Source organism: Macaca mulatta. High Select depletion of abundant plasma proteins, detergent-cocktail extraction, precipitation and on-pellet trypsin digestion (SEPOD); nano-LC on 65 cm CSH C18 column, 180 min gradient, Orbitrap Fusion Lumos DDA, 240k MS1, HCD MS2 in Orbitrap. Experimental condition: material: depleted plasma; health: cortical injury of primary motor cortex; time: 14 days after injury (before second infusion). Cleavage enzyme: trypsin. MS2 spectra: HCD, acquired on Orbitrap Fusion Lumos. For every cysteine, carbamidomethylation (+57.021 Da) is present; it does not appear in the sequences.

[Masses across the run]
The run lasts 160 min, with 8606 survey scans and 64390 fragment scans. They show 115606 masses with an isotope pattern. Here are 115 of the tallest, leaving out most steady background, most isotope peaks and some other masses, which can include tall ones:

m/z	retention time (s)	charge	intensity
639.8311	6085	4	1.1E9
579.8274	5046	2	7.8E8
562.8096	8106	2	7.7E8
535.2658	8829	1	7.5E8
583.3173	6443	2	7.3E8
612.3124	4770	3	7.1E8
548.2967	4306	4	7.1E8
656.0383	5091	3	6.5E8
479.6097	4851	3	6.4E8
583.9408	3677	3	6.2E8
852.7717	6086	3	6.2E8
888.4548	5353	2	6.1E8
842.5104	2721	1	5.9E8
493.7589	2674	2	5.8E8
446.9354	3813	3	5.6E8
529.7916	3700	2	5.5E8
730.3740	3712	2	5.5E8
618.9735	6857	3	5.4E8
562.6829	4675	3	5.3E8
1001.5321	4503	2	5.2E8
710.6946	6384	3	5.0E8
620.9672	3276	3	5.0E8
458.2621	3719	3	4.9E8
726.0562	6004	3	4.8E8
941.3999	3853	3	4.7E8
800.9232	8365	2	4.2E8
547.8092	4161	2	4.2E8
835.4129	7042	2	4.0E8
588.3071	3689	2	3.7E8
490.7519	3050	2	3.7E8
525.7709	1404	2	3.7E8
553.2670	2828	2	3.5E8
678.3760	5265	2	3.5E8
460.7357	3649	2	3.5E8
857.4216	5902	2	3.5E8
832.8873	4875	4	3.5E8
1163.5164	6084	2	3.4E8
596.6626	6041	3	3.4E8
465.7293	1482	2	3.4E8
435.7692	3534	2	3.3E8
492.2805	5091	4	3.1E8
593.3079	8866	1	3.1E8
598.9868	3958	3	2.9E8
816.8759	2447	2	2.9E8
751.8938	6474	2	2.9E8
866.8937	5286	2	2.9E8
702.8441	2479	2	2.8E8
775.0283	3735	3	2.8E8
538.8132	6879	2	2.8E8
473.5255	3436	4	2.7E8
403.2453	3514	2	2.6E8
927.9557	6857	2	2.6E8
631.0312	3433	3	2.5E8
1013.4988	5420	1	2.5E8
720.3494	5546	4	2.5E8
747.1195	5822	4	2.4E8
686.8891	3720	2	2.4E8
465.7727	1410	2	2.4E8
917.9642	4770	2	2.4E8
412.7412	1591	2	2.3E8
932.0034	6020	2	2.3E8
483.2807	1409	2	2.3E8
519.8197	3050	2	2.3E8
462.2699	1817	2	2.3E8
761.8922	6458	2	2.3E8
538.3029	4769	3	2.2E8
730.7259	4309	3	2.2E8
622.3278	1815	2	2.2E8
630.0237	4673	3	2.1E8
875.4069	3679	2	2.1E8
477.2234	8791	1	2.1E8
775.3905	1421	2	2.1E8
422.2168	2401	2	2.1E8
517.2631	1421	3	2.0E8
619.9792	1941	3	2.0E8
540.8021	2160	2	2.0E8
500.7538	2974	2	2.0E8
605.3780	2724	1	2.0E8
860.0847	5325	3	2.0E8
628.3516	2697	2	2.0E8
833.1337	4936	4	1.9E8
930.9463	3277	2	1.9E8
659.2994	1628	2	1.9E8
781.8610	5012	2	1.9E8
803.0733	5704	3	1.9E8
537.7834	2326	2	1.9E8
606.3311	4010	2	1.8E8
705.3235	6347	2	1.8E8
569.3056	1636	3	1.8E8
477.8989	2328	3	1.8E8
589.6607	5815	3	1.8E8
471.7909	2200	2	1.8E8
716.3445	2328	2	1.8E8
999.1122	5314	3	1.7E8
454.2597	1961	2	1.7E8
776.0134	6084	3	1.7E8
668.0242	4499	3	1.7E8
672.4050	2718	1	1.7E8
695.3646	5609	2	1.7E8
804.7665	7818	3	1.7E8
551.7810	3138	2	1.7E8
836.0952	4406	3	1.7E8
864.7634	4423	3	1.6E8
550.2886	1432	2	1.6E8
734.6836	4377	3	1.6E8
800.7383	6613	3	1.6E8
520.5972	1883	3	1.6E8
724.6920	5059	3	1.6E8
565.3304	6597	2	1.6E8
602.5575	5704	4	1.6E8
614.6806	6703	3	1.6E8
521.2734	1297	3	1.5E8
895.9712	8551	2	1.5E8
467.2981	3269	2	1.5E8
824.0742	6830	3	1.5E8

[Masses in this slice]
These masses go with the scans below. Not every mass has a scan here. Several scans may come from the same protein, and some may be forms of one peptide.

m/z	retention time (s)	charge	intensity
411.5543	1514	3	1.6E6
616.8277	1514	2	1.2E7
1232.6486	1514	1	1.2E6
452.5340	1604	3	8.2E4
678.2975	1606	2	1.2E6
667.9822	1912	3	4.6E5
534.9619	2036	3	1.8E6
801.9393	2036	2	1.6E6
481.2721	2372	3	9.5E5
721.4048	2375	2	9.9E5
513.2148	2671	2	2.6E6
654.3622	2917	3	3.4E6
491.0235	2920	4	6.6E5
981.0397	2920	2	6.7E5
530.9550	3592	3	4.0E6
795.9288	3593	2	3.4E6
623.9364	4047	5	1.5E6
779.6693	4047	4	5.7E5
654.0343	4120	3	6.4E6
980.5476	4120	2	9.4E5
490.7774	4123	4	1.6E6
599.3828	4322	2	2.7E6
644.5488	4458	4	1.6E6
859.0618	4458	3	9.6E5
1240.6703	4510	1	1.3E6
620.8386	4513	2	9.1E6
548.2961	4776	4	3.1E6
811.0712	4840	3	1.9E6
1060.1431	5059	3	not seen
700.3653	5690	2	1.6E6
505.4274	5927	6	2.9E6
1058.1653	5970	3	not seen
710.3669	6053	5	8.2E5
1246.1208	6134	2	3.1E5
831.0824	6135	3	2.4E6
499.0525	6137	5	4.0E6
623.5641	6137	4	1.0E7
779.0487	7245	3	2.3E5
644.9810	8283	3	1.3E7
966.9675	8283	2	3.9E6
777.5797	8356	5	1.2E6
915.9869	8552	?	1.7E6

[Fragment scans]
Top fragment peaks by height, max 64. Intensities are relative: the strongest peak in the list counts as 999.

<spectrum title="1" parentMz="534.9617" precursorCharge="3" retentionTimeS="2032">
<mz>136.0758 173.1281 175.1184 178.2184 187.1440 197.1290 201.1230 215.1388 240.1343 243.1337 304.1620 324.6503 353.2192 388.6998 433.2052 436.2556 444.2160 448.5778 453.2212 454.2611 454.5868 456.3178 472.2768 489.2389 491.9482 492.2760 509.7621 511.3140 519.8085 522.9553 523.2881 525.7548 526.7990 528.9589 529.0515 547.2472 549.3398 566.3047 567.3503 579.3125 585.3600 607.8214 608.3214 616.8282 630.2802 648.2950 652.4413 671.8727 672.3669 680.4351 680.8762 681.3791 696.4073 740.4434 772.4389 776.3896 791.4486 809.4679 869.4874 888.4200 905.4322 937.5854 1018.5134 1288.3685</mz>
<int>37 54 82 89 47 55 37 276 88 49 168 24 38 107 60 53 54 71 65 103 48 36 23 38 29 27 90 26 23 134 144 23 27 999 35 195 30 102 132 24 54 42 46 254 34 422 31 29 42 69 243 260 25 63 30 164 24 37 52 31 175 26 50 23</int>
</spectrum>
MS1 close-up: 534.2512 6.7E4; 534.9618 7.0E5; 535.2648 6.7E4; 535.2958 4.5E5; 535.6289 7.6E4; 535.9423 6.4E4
Peaks accounted for:
175.1184,y1+
215.1388,a2+
243.1337,b2+
304.1620,y2+
324.6503,y5++
353.2192,b3-H2O+
388.6998,y6++
433.2052,y3+
444.2160,y7-H2O++
453.2212,y7++
454.2611,b4-H2O+
456.3178,int. IKTL
472.2768,b4+
491.9482,y12+++
509.7621,y8++
519.8085,b9-H2O++
528.9589,p-H2O+++
547.2472,y4+
566.3047,y9++
567.3503,b5-H2O+
585.3600,b5+
607.8214,y10-H2O++
608.3214,y10-H2O++ iso1
616.8282,y10++
630.2802,y5-H2O+
648.2950,y5+
671.8727,y11-H2O++
672.3669,y11-NH3++
680.4351,b6-H2O+
680.8762,y11++
681.3791,y11++ iso1
776.3896,y6+
905.4322,y7+
1018.5134,y8+
Possible identities:
#1 EIKTLIEKTNEER (prob. 99%)

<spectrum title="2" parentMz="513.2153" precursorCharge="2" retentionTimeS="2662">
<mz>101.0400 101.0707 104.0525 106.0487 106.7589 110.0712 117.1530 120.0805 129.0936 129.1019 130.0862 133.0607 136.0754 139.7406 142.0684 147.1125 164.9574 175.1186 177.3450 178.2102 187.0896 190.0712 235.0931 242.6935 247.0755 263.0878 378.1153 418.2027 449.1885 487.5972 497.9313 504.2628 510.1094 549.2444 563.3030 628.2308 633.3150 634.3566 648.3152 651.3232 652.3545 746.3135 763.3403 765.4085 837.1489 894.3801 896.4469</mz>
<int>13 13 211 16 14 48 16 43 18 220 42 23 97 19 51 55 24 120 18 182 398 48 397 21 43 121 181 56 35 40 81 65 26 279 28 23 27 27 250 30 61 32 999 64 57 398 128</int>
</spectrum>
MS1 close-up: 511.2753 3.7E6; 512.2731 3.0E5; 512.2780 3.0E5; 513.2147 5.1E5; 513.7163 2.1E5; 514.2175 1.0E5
Peaks accounted for:
101.0707,immonium Q
104.0525,immonium M
175.1186,y1+
235.0931,a2+
247.0755,int. MD
263.0878,b2+
378.1153,b3+
418.2027,y3+
549.2444,y4+
648.3152,y5+
746.3135,y6-NH3+
763.3403,y6+
894.3801,y7+
Possible identities:
#1 MMDVMQDR (prob. 99%)

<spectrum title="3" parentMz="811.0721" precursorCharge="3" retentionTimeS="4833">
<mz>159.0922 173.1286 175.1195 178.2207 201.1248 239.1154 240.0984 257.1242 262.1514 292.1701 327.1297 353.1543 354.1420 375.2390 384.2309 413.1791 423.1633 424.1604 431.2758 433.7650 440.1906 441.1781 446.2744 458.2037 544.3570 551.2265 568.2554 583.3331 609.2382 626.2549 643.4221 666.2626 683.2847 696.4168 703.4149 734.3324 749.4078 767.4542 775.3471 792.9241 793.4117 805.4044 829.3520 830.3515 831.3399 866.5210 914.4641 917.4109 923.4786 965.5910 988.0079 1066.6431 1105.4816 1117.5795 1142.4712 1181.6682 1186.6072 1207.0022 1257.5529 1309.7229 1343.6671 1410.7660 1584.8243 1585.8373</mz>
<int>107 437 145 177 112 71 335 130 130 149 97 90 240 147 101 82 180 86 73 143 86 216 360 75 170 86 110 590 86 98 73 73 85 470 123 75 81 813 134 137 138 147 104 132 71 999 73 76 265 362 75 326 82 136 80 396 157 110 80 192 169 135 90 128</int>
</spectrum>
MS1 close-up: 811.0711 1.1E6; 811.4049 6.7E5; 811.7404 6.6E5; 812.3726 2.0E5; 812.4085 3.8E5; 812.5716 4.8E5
Peaks accounted for:
173.1286,int. TV-CO
175.1195,y1+
201.1248,int. TV
239.1154,b2-H2O+
240.0984,b2-NH3+
257.1242,b2+
262.1514,y2+
292.1701,y5++
353.1543,b3-H2O+
354.1420,b3-NH3+
375.2390,y3+
384.2309,y7++
433.7650,y8++
440.1906,b4-H2O+
441.1781,b4-NH3+
446.2744,y4+
458.2037,b4+
583.3331,y5+
626.2549,b6-NH3+
696.4168,y6+
749.4078,y14++
767.4542,y7+
792.9241,y15++
805.4044,p-NH3+++
830.3515,b8-NH3+
866.5210,y8+
923.4786,y18++
965.5910,y9+
1066.6431,y10+
1181.6682,y11+
1309.7229,y12+
1410.7660,y13+
1584.8243,y15+
1585.8373,y15+ iso1
Possible identities:
#1 QQNSQGGFSSTQDTVVALHALSR (prob. 99%)

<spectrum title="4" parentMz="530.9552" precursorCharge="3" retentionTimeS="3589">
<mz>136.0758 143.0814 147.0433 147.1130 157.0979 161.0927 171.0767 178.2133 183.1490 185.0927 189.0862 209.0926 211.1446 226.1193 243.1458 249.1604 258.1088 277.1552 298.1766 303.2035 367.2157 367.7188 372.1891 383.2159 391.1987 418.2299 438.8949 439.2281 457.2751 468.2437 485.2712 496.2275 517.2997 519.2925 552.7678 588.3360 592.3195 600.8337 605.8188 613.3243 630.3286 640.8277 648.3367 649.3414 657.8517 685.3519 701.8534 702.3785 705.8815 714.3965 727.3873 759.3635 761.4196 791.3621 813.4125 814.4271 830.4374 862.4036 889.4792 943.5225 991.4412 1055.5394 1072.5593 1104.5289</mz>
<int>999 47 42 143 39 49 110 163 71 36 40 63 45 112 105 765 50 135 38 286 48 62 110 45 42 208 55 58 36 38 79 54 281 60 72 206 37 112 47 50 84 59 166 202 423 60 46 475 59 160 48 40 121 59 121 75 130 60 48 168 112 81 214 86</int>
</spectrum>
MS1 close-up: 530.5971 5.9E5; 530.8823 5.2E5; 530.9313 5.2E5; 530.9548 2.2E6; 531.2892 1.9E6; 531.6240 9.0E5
Peaks accounted for:
136.0758,immonium Y
147.1130,y1+
157.0979,int. GV
243.1458,int. NK
249.1604,a2+
277.1552,b2+
303.2035,y3+
372.1891,int. NKE
391.1987,b3+
418.2299,y4+
485.2712,int. LNKE
517.2997,y5+
519.2925,b4+
588.3360,y6+
592.3195,y11-NH3++
600.8337,y11++
630.3286,b5-H2O+
648.3367,b5+
649.3414,y12-NH3++
657.8517,y12++
685.3519,y7-NH3+
702.3785,y7+
705.8815,y13-NH3++
714.3965,y13++
761.4196,b6+
813.4125,y8-NH3+
830.4374,y8+
889.4792,b7+
943.5225,y9+
1055.5394,y10-NH3+
1072.5593,y10+
Possible identities:
#1 YLNKEIQNAVN[Deamidated]GVK (prob. 99%)

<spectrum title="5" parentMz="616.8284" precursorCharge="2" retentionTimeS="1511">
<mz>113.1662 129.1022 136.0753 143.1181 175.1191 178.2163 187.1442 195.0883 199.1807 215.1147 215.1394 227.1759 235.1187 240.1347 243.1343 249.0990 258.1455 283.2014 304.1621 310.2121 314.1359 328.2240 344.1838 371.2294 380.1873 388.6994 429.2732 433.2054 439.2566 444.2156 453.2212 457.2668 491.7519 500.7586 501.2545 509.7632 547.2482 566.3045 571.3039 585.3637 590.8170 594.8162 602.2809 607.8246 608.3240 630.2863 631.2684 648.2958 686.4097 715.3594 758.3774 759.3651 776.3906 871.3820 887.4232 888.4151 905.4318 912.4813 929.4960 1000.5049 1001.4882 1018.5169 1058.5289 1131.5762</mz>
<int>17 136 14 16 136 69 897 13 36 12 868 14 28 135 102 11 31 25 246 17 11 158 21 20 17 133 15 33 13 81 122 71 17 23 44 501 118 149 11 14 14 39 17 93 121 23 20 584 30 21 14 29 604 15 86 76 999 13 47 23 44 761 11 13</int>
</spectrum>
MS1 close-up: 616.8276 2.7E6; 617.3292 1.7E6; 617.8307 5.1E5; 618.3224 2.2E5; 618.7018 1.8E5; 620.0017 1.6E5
Compared with scan 1, this peptide measures about 370.22 Da lighter. The peaks in common include scan 1's y5+, y6+, y6++, y7+, y7++, y8+, y8++ and y9++. Shifted by that mass: that scan's b5+ to 215.1394 (b2+ here).
Peaks accounted for:
175.1191,y1+
187.1442,a2+
199.1807,int. LI-CO
215.1394,b2+
227.1759,int. LI
240.1347,int. EK-H2O
243.1343,int. IE
258.1455,int. EK
304.1621,y2+
310.2121,b3-H2O+
328.2240,b3+
371.2294,int. IEK
380.1873,y6-NH3++
388.6994,y6++
429.2732,a4+
433.2054,y3+
439.2566,b4-H2O+
444.2156,y7-H2O++
453.2212,y7++
457.2668,b4+
500.7586,y8-H2O++
501.2545,y8-NH3++
509.7632,y8++
547.2482,y4+
566.3045,y9++
585.3637,b5+
607.8246,p-H2O++
608.3240,p-H2O++ iso1
630.2863,y5-H2O+
631.2684,y5-NH3+
648.2958,y5+
686.4097,b6+
758.3774,y6-H2O+
759.3651,y6-NH3+
776.3906,y6+
887.4232,y7-H2O+
888.4151,y7-NH3+
905.4318,y7+
929.4960,b8+
1000.5049,y8-H2O+
1001.4882,y8-NH3+
1018.5169,y8+
1058.5289,b9+
Possible identities:
#1 TLIEKTNEER (prob. 99%)

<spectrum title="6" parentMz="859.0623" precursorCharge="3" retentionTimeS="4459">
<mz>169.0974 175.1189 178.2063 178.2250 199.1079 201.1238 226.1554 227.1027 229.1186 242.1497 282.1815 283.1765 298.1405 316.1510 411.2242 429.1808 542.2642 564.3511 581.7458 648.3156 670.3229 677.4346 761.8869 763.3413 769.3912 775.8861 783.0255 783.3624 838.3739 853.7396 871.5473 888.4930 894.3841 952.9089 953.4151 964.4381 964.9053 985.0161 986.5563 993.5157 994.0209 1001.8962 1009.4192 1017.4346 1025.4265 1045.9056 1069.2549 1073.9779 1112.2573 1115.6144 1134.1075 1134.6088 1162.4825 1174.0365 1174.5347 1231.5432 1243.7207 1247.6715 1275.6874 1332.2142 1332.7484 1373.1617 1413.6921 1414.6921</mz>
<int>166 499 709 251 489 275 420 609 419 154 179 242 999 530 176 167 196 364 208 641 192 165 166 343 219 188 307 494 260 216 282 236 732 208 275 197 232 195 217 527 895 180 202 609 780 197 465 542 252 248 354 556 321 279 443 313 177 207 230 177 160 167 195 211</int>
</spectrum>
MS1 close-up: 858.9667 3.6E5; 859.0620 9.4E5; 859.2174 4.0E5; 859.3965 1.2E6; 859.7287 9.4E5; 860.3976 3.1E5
Against scan 2, this peptide measures about 1549.75 Da heavier. Shared peaks include scan 2's y1+, y5+, y6+ and y7+.
Peaks accounted for:
175.1189,y1+
201.1238,a2+
229.1186,b2+
298.1405,b3-H2O+
316.1510,b3+
411.2242,b4-H2O+
581.7458,y9++
648.3156,y5+
763.3413,y6+
775.8861,b13++
783.0255,y19+++
783.3624,y19+++ iso1
838.3739,y13++
894.3841,y7+
952.9089,y15++
953.4151,y15++ iso1
964.4381,b16++
1017.4346,y16++
1025.4265,y8+
1073.9779,y17++
1162.4825,y9+
1174.0365,y19++
1174.5347,y19++ iso1
1231.5432,y20++
1413.6921,b12+
1414.6921,b12+ iso1
Possible identities:
#1 IDSLLENDRQQTHMMDVMQDR (prob. 99%)

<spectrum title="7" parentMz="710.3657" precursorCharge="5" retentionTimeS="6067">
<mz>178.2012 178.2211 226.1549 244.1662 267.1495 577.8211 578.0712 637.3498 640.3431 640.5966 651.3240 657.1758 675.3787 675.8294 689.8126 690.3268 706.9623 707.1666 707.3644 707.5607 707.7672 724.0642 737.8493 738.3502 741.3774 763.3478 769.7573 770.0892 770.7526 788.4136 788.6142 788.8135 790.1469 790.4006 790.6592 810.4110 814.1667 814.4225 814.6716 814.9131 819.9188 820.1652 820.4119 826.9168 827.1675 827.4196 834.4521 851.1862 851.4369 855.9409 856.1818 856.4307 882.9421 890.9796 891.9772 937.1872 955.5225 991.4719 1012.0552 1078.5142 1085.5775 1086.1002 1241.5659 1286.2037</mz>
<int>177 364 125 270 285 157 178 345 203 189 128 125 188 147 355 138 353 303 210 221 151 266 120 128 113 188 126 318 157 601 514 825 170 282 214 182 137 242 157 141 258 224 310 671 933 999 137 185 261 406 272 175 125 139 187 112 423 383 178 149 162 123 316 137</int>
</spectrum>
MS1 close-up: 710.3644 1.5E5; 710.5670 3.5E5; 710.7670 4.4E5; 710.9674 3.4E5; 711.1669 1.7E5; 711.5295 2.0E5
Peaks accounted for:
226.1549,y2-H2O+
244.1662,y2+
267.1495,a2+
637.3498,y15+++
651.3240,b5+
689.8126,b11++
706.9623,p-NH3^5
707.1666,p-NH3^5 iso1
707.3644,p-NH3^5 iso2
707.5607,p-NH3^5 iso3
724.0642,y17+++
763.3478,b12++
769.7573,y18+++
770.0892,y18+++ iso1
955.5225,y15++
991.4719,b8+
1012.0552,y16++
1078.5142,b9+
1085.5775,y17++
1241.5659,b10+
Possible identities:
#1 FFAREPQDSYHFLPFSLPHRRPHFFFPK (prob. 90%)

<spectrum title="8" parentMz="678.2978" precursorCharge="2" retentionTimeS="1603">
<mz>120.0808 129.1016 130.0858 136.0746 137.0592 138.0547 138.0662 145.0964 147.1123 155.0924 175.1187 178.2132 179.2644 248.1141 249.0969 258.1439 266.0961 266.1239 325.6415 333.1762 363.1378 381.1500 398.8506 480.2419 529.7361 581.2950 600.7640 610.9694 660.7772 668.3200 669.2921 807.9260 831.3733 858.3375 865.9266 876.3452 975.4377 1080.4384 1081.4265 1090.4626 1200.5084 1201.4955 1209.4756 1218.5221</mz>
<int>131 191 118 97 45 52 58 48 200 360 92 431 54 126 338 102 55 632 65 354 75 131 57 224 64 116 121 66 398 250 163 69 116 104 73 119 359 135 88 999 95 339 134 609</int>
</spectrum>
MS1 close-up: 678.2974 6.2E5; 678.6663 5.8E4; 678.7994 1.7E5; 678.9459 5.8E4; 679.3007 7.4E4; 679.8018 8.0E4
Peaks accounted for:
120.0808,immonium F
129.1016,y1-H2O+
130.0858,y1-NH3+
136.0746,immonium Y
147.1123,y1+
248.1141,b2-H2O+
249.0969,b2-NH3+
258.1439,y2-H2O+
266.1239,b2+
333.1762,y3+
363.1378,b3-H2O+
381.1500,b3+
480.2419,y4+
581.2950,y5+
600.7640,y11-H2O++
668.3200,y6+
669.2921,p-H2O++
858.3375,b8-H2O+
876.3452,b8+
975.4377,y9+
1080.4384,b10+
1090.4626,y10+
1200.5084,y11-H2O+
1201.4955,y11-NH3+
1209.4756,b11+
1218.5221,y11+
Possible identities:
#1 HQDGSYSTFGEK (prob. 99%)

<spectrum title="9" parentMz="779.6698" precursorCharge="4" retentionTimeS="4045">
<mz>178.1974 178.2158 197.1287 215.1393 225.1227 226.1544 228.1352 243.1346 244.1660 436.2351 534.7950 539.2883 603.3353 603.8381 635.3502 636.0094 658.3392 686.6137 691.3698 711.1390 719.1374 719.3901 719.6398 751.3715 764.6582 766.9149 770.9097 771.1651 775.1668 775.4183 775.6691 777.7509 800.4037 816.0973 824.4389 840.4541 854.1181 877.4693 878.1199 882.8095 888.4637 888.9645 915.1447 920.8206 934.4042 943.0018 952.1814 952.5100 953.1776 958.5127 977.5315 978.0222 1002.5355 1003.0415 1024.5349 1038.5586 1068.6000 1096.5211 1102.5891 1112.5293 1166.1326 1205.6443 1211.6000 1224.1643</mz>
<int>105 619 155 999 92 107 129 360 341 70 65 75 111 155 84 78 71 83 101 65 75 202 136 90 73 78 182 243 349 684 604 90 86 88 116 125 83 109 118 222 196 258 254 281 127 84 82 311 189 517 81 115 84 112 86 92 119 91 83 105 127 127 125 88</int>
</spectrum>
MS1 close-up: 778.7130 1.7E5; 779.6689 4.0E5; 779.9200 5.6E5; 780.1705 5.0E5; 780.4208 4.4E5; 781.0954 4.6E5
Peaks accounted for:
215.1393,a2+
225.1227,b2-H2O+
226.1544,y2-H2O+
228.1352,int. LN
243.1346,b2+
244.1660,y2+
534.7950,y8++
539.2883,b5-H2O+
603.3353,y9++
603.8381,y9++ iso1
635.3502,y15+++
719.1374,y24++++
719.3901,y24++++ iso1
719.6398,y24++++ iso2
775.1668,p-H2O++++
775.4183,p-NH3++++
775.6691,p-NH3++++ iso1
777.7509,y19+++
816.0973,y20+++
882.8095,y22+++
888.4637,y14++
888.9645,y14++ iso1
920.8206,y23+++
952.5100,y15++
958.5127,y24+++
1024.5349,b18++
1068.6000,y8+
1166.1326,y19++
1205.6443,y9+
Possible identities:
#1 EILNSLDKEAVKEDNLVHWERPQKPK (prob. 90%)

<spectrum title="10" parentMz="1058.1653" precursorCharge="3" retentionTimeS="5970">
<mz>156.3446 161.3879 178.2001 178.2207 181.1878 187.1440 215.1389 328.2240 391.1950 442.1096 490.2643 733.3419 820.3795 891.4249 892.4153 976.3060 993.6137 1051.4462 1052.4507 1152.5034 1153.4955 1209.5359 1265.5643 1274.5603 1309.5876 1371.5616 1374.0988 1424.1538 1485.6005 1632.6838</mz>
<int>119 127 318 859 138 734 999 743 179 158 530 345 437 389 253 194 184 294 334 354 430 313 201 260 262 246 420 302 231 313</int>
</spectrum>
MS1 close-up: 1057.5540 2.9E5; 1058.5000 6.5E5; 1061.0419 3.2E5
Peaks accounted for:
187.1440,a2+
215.1389,b2+
328.2240,b3+
391.1950,y3+
490.2643,y4+
733.3419,y7+
820.3795,y8+
891.4249,y9+
1051.4462,y10+
1052.4507,y10+ iso1
1152.5034,y11+
Possible identities:
#1 TLLVEAEGIEQEKTFNSMTCASGADVSER (prob. 90%)

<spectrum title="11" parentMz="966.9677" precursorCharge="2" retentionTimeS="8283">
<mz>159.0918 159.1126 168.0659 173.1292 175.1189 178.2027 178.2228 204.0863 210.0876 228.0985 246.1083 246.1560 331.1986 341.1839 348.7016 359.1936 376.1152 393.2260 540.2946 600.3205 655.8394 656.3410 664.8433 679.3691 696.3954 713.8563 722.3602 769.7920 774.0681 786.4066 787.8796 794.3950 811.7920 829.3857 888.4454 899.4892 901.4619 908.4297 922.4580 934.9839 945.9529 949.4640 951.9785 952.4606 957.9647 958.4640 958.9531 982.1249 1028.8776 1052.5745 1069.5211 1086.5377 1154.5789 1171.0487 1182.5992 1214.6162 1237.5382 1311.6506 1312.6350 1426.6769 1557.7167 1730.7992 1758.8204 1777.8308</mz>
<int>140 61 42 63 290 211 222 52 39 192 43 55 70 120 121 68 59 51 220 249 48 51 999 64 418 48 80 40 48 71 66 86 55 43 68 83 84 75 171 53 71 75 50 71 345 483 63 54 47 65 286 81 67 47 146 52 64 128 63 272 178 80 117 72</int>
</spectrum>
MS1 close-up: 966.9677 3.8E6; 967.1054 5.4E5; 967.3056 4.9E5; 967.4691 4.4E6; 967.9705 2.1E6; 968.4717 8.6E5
Peaks accounted for:
175.1189,y1+
228.0985,b3-H2O+
246.1083,b3+
246.1560,y2+
331.1986,a4+
341.1839,b4-H2O+
359.1936,b4+
376.1152,int. MDE
393.2260,y3+
540.2946,y4+
600.3205,y9++
655.8394,y10-H2O++
656.3410,y10-H2O++ iso1
664.8433,y10++
679.3691,y5-NH3+
696.3954,y5+
722.3602,y11++
787.8796,y12++
794.3950,y6-NH3+
829.3857,b8-H2O+
922.4580,y7-NH3+
957.9647,p-H2O++
958.4640,p-NH3++
1069.5211,y8-NH3+
1086.5377,y8+
1182.5992,y9-NH3+
1237.5382,b11+
1311.6506,y10-NH3+
1426.6769,y11-NH3+
1557.7167,y12-NH3+
1758.8204,b15+
Possible identities:
#1 ASSIMDELFQDRFFAR (prob. 99%)

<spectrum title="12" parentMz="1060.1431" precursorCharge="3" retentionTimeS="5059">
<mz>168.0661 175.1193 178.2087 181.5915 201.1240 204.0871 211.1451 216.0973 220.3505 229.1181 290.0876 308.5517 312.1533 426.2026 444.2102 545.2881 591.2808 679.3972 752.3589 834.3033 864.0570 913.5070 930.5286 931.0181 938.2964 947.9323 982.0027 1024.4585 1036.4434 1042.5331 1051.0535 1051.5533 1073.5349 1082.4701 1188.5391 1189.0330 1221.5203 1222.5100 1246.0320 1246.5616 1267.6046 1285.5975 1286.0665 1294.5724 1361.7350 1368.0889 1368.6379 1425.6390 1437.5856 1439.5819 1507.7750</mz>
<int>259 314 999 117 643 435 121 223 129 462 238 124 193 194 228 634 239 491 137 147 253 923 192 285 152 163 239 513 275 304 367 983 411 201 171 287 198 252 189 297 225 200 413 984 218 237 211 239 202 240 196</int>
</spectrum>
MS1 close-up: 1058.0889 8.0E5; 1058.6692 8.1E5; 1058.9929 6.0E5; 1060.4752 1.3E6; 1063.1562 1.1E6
Peaks accounted for:
175.1193,y1+
201.1240,a2+
216.0973,int. TN
229.1181,b2+
312.1533,b3-H2O+
426.2026,b4-H2O+
444.2102,b4+
591.2808,b5+
679.3972,y5+
913.5070,y7+
1024.4585,y16++
1073.5349,y8+
1188.5391,y19++
1189.0330,y19++ iso1
1246.0320,y20++
1267.6046,y10+
1286.0665,y21-NH3++
1294.5724,y21++
1368.0889,y22++
1437.5856,b24-NH3++
Possible identities:
#1 DLTNFPDNVDHQEEEQGHCPHPFFIR (prob. 90%)

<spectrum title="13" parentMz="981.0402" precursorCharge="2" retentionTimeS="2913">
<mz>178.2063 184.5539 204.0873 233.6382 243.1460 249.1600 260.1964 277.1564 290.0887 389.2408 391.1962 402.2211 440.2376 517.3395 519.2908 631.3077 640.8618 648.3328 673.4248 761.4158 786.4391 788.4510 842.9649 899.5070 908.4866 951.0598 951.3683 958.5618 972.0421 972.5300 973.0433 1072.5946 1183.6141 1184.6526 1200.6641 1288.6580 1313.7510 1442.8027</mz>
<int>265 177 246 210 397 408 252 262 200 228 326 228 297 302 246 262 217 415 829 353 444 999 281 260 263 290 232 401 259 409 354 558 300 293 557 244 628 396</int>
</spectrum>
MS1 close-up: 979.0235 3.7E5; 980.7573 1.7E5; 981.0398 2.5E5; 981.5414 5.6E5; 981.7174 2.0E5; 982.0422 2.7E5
Compared with scan 4, this peptide measures about 370.22 Da heavier. The peaks in common include scan 4's b2+, b3+, b4+, b5+ and b6+. Shifted by that mass: scan 4's y1+ to 517.3395 (y4+ here), y3+ to 673.4248 (y6+ here), y4+ to 788.4510 (y7+ here), y6+ to 958.5618 (y9+ here), y7+ to 1072.5946 (y10+ here).
Peaks accounted for:
243.1460,int. NK
249.1600,a2+
260.1964,y2+
277.1564,b2+
389.2408,y3+
391.1962,b3+
517.3395,y4+
519.2908,b4+
631.3077,b5-NH3+
648.3328,b5+
673.4248,y6+
761.4158,b6+
788.4510,y7+
842.9649,y15++
899.5070,y16++
958.5618,y9+
972.0421,p-H2O++
972.5300,p-NH3++
1072.5946,y10+
1183.6141,y11-NH3+
1200.6641,y11+
1288.6580,b11+
1313.7510,y12+
1442.8027,y13+
Possible identities:
#1 YLNKEIQNAVN[Deamidated]GVKEIK (prob. 99%)

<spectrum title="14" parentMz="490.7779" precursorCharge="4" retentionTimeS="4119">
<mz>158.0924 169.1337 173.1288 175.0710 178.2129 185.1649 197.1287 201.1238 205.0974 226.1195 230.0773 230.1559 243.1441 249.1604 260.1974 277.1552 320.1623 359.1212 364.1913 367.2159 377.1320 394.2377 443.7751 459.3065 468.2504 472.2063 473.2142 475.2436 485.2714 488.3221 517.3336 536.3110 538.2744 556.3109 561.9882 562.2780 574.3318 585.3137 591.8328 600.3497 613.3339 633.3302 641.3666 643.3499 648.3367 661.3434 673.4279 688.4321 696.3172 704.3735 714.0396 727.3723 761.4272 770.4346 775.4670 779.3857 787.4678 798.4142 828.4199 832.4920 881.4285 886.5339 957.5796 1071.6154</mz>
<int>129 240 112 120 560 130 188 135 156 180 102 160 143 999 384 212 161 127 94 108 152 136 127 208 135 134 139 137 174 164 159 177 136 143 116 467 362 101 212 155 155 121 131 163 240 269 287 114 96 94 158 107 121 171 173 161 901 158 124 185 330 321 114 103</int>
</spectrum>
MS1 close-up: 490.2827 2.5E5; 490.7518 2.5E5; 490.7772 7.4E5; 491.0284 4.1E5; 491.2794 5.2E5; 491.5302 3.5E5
Compared with scan 13, this peptide measures about 0.98 Da lighter. Shared peaks include that scan's b2+, b5+, b6+, y2+, y4+ and y6+. Shifted by that mass: that scan's y7+ to 787.4678, y9+ to 957.5796, y10+ to 1071.6154.
Peaks accounted for:
249.1604,a2+
260.1974,y2+
277.1552,b2+
394.2377,y7++
443.7751,y8++
485.2714,int. LNKE
517.3336,y4+
536.3110,y10++
561.9882,y15+++
591.8328,y11-NH3++
600.3497,y11++
648.3367,b5+
673.4279,y6+
761.4272,b6+
770.4346,y7-NH3+
787.4678,y7+
886.5339,y8+
957.5796,y9+
1071.6154,y10+
Possible identities:
#1 YLNKEIQNAVNGVKEIK (prob. 99%)
Another precursor seems to contribute: VGYVSGWGR/2 at m/z 490.75, with b3+ 320.1623, y4+ 475.2436, y5+ 562.2780, y6+ 661.3434, y8+ 881.4285

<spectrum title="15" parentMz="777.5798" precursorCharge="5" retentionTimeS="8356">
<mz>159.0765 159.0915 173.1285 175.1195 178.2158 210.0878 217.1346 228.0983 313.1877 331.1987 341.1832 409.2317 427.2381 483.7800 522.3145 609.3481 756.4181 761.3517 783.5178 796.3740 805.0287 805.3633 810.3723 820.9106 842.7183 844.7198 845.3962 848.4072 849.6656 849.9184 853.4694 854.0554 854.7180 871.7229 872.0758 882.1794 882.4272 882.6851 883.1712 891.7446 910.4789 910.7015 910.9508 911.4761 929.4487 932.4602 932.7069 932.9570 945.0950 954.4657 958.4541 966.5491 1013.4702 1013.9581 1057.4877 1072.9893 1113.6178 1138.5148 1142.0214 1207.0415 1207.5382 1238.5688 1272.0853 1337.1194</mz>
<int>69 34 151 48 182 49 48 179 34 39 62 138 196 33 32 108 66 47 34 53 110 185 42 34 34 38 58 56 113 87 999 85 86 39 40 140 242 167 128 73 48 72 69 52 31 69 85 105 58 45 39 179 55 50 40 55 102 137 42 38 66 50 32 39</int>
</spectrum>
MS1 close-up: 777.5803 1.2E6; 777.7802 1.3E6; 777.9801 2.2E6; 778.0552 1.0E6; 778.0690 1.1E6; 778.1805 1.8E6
Peaks accounted for:
159.0765,b2+
175.1195,y1+
228.0983,b3-H2O+
341.1832,b4-H2O+
409.2317,y3+
427.2381,y7++
483.7800,y8++
522.3145,y4+
609.3481,y5+
756.4181,y6+
853.4694,y7+
966.5491,y8+
1013.4702,b17-H2O++
1113.6178,y9+
Possible identities:
#1 ASSIMDELFQDRFFAREPQDSYHFLPFSLPHR (prob. 90%)

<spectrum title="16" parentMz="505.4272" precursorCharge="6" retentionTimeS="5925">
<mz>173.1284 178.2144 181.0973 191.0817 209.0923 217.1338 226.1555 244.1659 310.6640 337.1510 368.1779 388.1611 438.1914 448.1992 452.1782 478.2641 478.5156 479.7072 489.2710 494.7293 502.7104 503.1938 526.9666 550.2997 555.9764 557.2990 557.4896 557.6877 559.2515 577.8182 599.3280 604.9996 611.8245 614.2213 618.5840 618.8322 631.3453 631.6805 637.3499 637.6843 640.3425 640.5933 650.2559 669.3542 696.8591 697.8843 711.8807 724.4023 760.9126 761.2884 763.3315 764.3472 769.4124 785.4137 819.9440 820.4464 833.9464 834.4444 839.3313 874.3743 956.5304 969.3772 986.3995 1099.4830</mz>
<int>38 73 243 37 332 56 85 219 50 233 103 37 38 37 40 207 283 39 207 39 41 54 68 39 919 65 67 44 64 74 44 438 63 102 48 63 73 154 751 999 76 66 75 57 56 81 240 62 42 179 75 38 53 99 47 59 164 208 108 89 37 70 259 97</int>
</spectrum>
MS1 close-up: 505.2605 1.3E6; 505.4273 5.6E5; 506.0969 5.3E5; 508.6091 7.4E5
Peaks accounted for:
209.0923,b2-H2O+
226.1555,y2-H2O+
244.1659,y2+
337.1510,b3-H2O+
388.1611,int. SYH
448.1992,int. YHF
452.1782,b4-H2O+
489.2710,y11+++
502.7104,b8++
526.9666,y12+++
555.9764,y13+++
559.2515,b9++
604.9996,y14+++
637.3499,y15+++
637.6843,y15+++ iso1
839.3313,b7-H2O+
986.3995,b8-H2O+
1099.4830,b9-H2O+
Possible identities:
#1 EPQDSYHFLPFSLPHRRPHFFFPK at M+1 (prob. 90%)

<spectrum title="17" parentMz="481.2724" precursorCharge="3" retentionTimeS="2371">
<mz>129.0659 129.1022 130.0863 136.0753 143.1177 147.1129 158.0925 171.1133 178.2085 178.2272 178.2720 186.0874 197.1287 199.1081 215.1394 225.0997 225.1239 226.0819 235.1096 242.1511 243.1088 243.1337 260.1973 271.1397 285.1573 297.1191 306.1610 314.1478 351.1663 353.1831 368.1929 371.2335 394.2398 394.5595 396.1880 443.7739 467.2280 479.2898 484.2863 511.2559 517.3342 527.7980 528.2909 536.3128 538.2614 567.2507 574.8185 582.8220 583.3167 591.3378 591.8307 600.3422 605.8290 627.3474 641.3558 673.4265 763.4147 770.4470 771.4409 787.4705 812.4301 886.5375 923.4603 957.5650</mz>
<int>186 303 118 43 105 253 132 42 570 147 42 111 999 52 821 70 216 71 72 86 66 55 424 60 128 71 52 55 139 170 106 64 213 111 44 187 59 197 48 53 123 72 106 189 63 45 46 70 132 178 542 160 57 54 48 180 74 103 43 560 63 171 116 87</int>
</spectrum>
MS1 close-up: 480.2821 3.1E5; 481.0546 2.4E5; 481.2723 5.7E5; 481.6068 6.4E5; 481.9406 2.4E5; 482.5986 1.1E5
Compared with scan 14, the neutral mass is about 518.29 Da lighter. The peaks in common include that scan's y6+, y7+, y7++, y8+, y8++, y9+, y10++ and y11++. Moved by the same mass: that scan's b6+ to 243.1337 (b2+ here).
Peaks accounted for:
129.1022,y1-H2O+
130.0863,y1-NH3+
143.1177,int. AV-CO
147.1129,y1+
158.0925,int. NA-CO
171.1133,int. AV
186.0874,int. NA
215.1394,a2+
225.1239,b2-H2O+
242.1511,int. IQ
243.1088,int. QN
243.1337,b2+
260.1973,y2+
271.1397,int. VNG
285.1573,int. NAV
314.1478,int. QNA
353.1831,b3-H2O+
371.2335,y3-H2O+
394.2398,y7++
443.7739,y8++
467.2280,b4-H2O+
479.2898,y9++
517.3342,y4+
527.7980,y10-NH3++
536.3128,y10++
538.2614,b5-H2O+
591.3378,y11-H2O++
591.8307,y11-NH3++
600.3422,y11++
673.4265,y6+
770.4470,y7-NH3+
787.4705,y7+
886.5375,y8+
957.5650,y9+
Possible identities:
#1 EIQNAVNGVKEIK (prob. 99%)

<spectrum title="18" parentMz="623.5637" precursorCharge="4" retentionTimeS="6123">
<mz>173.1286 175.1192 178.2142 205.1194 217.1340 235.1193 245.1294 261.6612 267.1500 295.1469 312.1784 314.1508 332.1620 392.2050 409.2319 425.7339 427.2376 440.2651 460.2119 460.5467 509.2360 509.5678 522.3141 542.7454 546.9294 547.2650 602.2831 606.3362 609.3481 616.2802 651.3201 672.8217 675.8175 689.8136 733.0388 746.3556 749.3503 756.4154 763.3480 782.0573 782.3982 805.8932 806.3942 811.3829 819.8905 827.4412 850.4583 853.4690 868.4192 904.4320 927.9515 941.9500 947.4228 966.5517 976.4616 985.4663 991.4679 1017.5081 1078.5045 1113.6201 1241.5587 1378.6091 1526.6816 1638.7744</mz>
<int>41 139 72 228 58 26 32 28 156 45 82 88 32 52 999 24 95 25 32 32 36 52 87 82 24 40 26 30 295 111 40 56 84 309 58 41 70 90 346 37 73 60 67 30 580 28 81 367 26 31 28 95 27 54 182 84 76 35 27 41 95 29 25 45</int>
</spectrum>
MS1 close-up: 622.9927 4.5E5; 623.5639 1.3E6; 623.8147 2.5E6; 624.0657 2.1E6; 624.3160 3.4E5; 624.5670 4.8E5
Against scan 7, this peptide measures about 1056.57 Da lighter. The peaks in common include that scan's b5+, b8+, b9+, b10+, b11++ and b12++. Shifted by that mass, divided by the ion's charge: scan 7's y15++ to 427.2376 (y7++ here).
Peaks accounted for:
175.1192,y1+
205.1194,y3++
217.1340,int. PF-CO
235.1193,int. PH
245.1294,int. PF
261.6612,y4++
267.1500,a2+
295.1469,b2+
312.1784,y2+
314.1508,int. PFS-H2O
332.1620,int. PFS
392.2050,y3-NH3+
409.2319,y3+
427.2376,y7++
460.2119,b11+++
460.5467,b11+++ iso1
509.2360,b12+++
509.5678,b12+++ iso1
522.3141,y4+
546.9294,b13+++
547.2650,b13+++ iso1
609.3481,y5+
651.3201,b5+
689.8136,b11++
733.0388,y18+++
756.4154,y6+
763.3480,b12++
782.0573,y19+++
782.3982,y19+++ iso1
811.3829,b13-NH3++
819.8905,b13++
853.4690,y7+
868.4192,b14++
941.9500,b15++
966.5517,y8+
976.4616,b16-H2O++
985.4663,b16++
991.4679,b8+
1078.5045,b9+
1113.6201,y9+
1241.5587,b10+
1378.6091,b11+
1638.7744,b13+
Possible identities:
#1 FFAREPQDSYHFLPFSLPHR (prob. 99%)
Another precursor seems to contribute: VDSNFRQGIPFFGQVR/3 at m/z 622.99, with y5+ 606.3362, y7+ 850.4583, b8+ 904.4320, b9+ 1017.5081

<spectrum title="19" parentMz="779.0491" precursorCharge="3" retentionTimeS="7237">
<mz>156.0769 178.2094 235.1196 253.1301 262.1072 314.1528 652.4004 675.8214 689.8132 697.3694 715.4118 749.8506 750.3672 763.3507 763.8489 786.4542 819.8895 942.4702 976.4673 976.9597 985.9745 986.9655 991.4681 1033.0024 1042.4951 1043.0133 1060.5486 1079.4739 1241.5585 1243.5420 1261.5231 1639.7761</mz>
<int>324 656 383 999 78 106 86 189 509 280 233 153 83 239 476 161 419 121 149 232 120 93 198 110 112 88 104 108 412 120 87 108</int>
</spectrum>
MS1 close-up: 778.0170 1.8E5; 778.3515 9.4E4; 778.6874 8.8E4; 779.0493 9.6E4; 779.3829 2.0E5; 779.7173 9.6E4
Against scan 18, this peptide measures about 156.10 Da lighter. Recurring here: that scan's b8+, b10+, b11++, b12++ and b13++. Shifted by that mass: that scan's y2+ to 156.0769 (y1+ here), y3+ to 253.1301 (y2+ here), y7+ to 697.3694 (y6+ here).
Peaks accounted for:
156.0769,y1+
235.1196,y2-H2O+
253.1301,y2+
689.8132,b11++
697.3694,y6+
763.3507,b12++
819.8895,b13++
976.4673,b16-H2O++
976.9597,b16-NH3++
991.4681,b8+
1033.0024,b17-H2O++
1241.5585,b10+
Possible identities:
#1 FFAREPQDSYHFLPFSLPH (prob. 90%)

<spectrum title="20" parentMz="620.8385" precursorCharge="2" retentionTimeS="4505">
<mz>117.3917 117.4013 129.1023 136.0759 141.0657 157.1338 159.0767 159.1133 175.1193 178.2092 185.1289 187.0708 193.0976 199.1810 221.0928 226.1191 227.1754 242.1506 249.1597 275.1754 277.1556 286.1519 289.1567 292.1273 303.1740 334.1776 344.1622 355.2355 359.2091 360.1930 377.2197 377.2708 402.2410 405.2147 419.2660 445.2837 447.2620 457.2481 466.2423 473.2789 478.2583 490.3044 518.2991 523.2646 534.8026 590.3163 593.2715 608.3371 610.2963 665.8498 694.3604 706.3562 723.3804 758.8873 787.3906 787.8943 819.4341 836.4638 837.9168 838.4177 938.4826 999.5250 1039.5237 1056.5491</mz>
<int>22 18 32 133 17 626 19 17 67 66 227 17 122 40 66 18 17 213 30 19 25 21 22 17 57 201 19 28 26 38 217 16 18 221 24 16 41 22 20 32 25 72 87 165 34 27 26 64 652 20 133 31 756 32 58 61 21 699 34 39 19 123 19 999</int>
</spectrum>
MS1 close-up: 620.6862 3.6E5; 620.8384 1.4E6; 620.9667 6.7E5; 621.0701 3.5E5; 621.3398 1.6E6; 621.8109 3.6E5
Peaks accounted for:
136.0759,immonium Y
157.1338,a2+
175.1193,y1+
185.1289,b2+
193.0976,int. GY-CO
199.1810,int. LI-CO
221.0928,int. GY
227.1754,int. LI
242.1506,b3+
249.1597,int. YL-CO
277.1556,int. YL
286.1519,y2-NH3+
292.1273,int. YQ
334.1776,int. IGY
377.2197,a4+
405.2147,b4+
447.2620,int. IGYL
466.2423,y3+
490.3044,a5+
518.2991,b5+
523.2646,y4+
593.2715,y5-NH3+
610.2963,y5+
706.3562,y6-NH3+
723.3804,y6+
819.4341,y7-NH3+
836.4638,y7+
999.5250,y8+
1039.5237,y9-NH3+
1056.5491,y9+
Possible identities:
#1 AIGYLISGYQR (prob. 99%)

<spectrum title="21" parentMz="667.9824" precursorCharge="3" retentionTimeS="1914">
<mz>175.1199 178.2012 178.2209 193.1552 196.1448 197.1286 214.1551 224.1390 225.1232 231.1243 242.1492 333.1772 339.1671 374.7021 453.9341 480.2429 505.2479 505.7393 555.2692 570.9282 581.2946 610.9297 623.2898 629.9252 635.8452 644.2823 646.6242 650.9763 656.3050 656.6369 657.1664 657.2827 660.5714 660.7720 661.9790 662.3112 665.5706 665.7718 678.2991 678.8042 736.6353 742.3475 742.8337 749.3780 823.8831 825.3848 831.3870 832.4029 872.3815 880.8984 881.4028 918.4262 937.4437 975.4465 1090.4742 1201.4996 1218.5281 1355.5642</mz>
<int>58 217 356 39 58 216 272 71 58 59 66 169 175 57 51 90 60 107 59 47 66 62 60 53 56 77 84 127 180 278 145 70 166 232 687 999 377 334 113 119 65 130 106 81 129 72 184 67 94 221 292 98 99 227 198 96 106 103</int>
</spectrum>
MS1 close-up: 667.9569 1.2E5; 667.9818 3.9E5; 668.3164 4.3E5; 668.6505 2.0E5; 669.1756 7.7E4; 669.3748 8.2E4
Compared with scan 8, the neutral mass is about 646.34 Da heavier. Shared peaks include that scan's y3+, y4+, y5+, y9+, y10+ and y11+.
Peaks accounted for:
214.1551,a2+
224.1390,b2-H2O+
225.1232,b2-NH3+
242.1492,b2+
333.1772,y3+
339.1671,b3-NH3+
480.2429,y4+
505.2479,b8-H2O++
505.7393,b8-NH3++
581.2946,y5+
661.9790,p-H2O+++
662.3112,p-NH3+++
678.2991,y12++
678.8042,y12++ iso1
742.3475,y13++
823.8831,y14++
831.3870,y7+
872.3815,y15-NH3++
880.8984,y15++
881.4028,y15++ iso1
918.4262,y8+
937.4437,y16++
975.4465,y9+
1090.4742,y10+
1201.4996,y11-NH3+
1218.5281,y11+
Possible identities:
#1 QLNYKHQDGSYSTFGEK (prob. 99%)

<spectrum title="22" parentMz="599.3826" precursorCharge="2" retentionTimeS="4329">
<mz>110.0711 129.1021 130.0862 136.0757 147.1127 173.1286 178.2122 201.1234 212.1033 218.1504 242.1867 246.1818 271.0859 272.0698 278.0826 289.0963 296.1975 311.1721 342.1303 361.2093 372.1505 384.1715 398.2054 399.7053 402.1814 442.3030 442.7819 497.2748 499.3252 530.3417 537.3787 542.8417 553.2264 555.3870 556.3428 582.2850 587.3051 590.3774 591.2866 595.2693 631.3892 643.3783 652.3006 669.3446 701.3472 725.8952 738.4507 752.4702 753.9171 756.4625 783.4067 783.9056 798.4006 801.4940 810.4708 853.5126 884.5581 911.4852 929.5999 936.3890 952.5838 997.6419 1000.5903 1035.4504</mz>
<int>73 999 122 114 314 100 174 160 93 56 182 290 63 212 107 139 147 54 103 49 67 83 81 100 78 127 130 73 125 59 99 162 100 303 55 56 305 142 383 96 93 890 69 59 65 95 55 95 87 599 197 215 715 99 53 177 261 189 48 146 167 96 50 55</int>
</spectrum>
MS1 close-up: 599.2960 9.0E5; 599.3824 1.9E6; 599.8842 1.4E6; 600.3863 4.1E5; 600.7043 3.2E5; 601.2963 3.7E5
Peaks accounted for:
129.1021,y1-H2O+
130.0862,y1-NH3+
147.1127,y1+
173.1286,a2+
201.1234,b2+
242.1867,int. LK
246.1818,y2+
296.1975,b3-H2O+
398.2054,int. PSNV
442.3030,b4+
442.7819,y8++
497.2748,int. PSNVV
499.3252,y9++
537.3787,b5-H2O+
542.8417,y10++
555.3870,b5+
590.3774,p-H2O++
643.3783,y6+
738.4507,y7-H2O+
756.4625,y7+
853.5126,b8+
884.5581,y8+
952.5838,b9+
997.6419,y9+
Possible identities:
#1 LSLKLPSNVVK (prob. 99%)

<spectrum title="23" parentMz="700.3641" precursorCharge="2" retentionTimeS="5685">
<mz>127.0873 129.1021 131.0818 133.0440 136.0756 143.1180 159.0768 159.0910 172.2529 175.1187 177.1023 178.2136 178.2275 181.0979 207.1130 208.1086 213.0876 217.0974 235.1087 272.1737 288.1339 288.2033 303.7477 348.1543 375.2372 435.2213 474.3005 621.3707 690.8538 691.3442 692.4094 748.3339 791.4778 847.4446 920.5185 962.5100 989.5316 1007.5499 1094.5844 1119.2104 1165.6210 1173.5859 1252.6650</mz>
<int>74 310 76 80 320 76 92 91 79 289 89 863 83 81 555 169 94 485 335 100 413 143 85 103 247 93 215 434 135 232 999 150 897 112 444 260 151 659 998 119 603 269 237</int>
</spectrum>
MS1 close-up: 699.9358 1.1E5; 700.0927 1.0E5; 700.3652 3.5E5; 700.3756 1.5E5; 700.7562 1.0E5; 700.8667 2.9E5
Peaks accounted for:
131.0818,int. SA-CO
159.0768,int. SA
175.1187,y1+
207.1130,a2+
217.0974,b2-H2O+
235.1087,b2+
288.1339,b3-H2O+
288.2033,y2+
375.2372,y3+
474.3005,y4+
621.3707,y5+
692.4094,y6+
791.4778,y7+
920.5185,y8+
989.5316,y9-H2O+
1007.5499,y9+
1094.5844,y10+
1165.6210,y11+
1252.6650,y12+
Possible identities:
#1 FSASSEVAFVSIR (prob. 99%)

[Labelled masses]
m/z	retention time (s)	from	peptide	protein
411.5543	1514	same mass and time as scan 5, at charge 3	TLIEKTNEER	CLU
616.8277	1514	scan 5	TLIEKTNEER	CLU
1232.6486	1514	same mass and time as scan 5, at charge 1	TLIEKTNEER	CLU
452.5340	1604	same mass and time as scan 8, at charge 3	HQDGSYSTFGEK	a variant or close relative of PZP alpha-2-macroglobulin like (A0A5F7Z808)
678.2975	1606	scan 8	HQDGSYSTFGEK	a variant or close relative of PZP alpha-2-macroglobulin like (A0A5F7Z808)
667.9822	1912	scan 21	QLNYKHQDGSYSTFGEK	a variant or close relative of PZP alpha-2-macroglobulin like (A0A5F7Z808)
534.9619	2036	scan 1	EIKTLIEKTNEER	CLU
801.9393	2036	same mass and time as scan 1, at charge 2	EIKTLIEKTNEER	CLU
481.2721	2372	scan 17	EIQNAVNGVKEIK	CLU
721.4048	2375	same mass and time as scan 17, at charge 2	EIQNAVNGVKEIK	CLU
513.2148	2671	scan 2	MMDVMQDR	CLU
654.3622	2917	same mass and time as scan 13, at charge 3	YLNKEIQNAVN[Deamidated]GVKEIK	CLU
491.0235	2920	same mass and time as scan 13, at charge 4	YLNKEIQNAVN[Deamidated]GVKEIK	CLU
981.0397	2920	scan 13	YLNKEIQNAVN[Deamidated]GVKEIK	CLU
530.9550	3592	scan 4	YLNKEIQNAVN[Deamidated]GVK	CLU
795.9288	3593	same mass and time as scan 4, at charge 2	YLNKEIQNAVN[Deamidated]GVK	CLU
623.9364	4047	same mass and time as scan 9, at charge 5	EILNSLDKEAVKEDNLVHWERPQKPK	a variant or close relative of PZP alpha-2-macroglobulin like (A0A5F7Z808)
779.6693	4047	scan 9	EILNSLDKEAVKEDNLVHWERPQKPK	a variant or close relative of PZP alpha-2-macroglobulin like (A0A5F7Z808)
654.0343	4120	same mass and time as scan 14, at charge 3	YLNKEIQNAVNGVKEIK	CLU
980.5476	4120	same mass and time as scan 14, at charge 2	YLNKEIQNAVNGVKEIK	CLU
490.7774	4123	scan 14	YLNKEIQNAVNGVKEIK	CLU
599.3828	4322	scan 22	LSLKLPSNVVK	a variant or close relative of PZP alpha-2-macroglobulin like (A0A5F7Z808)
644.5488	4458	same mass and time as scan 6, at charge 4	IDSLLENDRQQTHMMDVMQDR	CLU
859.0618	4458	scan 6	IDSLLENDRQQTHMMDVMQDR	CLU
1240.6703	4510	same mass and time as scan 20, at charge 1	AIGYLISGYQR	a variant or close relative of PZP alpha-2-macroglobulin like (A0A5F7Z808)
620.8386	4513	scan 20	AIGYLISGYQR	a variant or close relative of PZP alpha-2-macroglobulin like (A0A5F7Z808)
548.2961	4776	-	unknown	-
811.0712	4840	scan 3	QQNSQGGFSSTQDTVVALHALSR	a variant or close relative of PZP alpha-2-macroglobulin like (A0A5F7Z808)
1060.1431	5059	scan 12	DLTNFPDNVDHQEEEQGHCPHPFFIR	PZP alpha-2-macroglobulin like (A0A5F7Z808)
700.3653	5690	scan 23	FSASSEVAFVSIR	PZP alpha-2-macroglobulin like (A0A5F7Z808)
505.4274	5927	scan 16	EPQDSYHFLPFSLPHRRPHFFFPK at M+1	CLU
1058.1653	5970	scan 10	TLLVEAEGIEQEKTFNSMTCASGADVSER	a variant or close relative of PZP alpha-2-macroglobulin like (A0A5F7Z808)
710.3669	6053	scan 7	FFAREPQDSYHFLPFSLPHRRPHFFFPK	CLU
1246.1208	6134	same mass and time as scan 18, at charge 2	FFAREPQDSYHFLPFSLPHR	CLU
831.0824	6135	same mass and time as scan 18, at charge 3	FFAREPQDSYHFLPFSLPHR	CLU
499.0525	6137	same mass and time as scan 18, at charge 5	FFAREPQDSYHFLPFSLPHR	CLU
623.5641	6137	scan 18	FFAREPQDSYHFLPFSLPHR	CLU
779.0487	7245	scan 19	FFAREPQDSYHFLPFSLPH	CLU
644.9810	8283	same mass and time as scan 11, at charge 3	ASSIMDELFQDRFFAR	CLU
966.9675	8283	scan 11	ASSIMDELFQDRFFAR	CLU
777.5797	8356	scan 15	ASSIMDELFQDRFFAREPQDSYHFLPFSLPHR	CLU
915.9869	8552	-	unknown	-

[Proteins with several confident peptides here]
- Scans 1, 2, 4, 5, 6, 7, 11, 13, 14, 15, 16, 17, 18 and 19: 13 peptides of Clusterin (CLU, A0A5F7ZJ02). These scans cover residues 81-107, 199-219 and 223-262 of its 489 residues.
- Scans 3, 8, 9, 10, 12, 20, 21, 22 and 23: 9 peptides of PZP alpha-2-macroglobulin like (LOC100430319, A0A5F7Z808) or of its close relatives.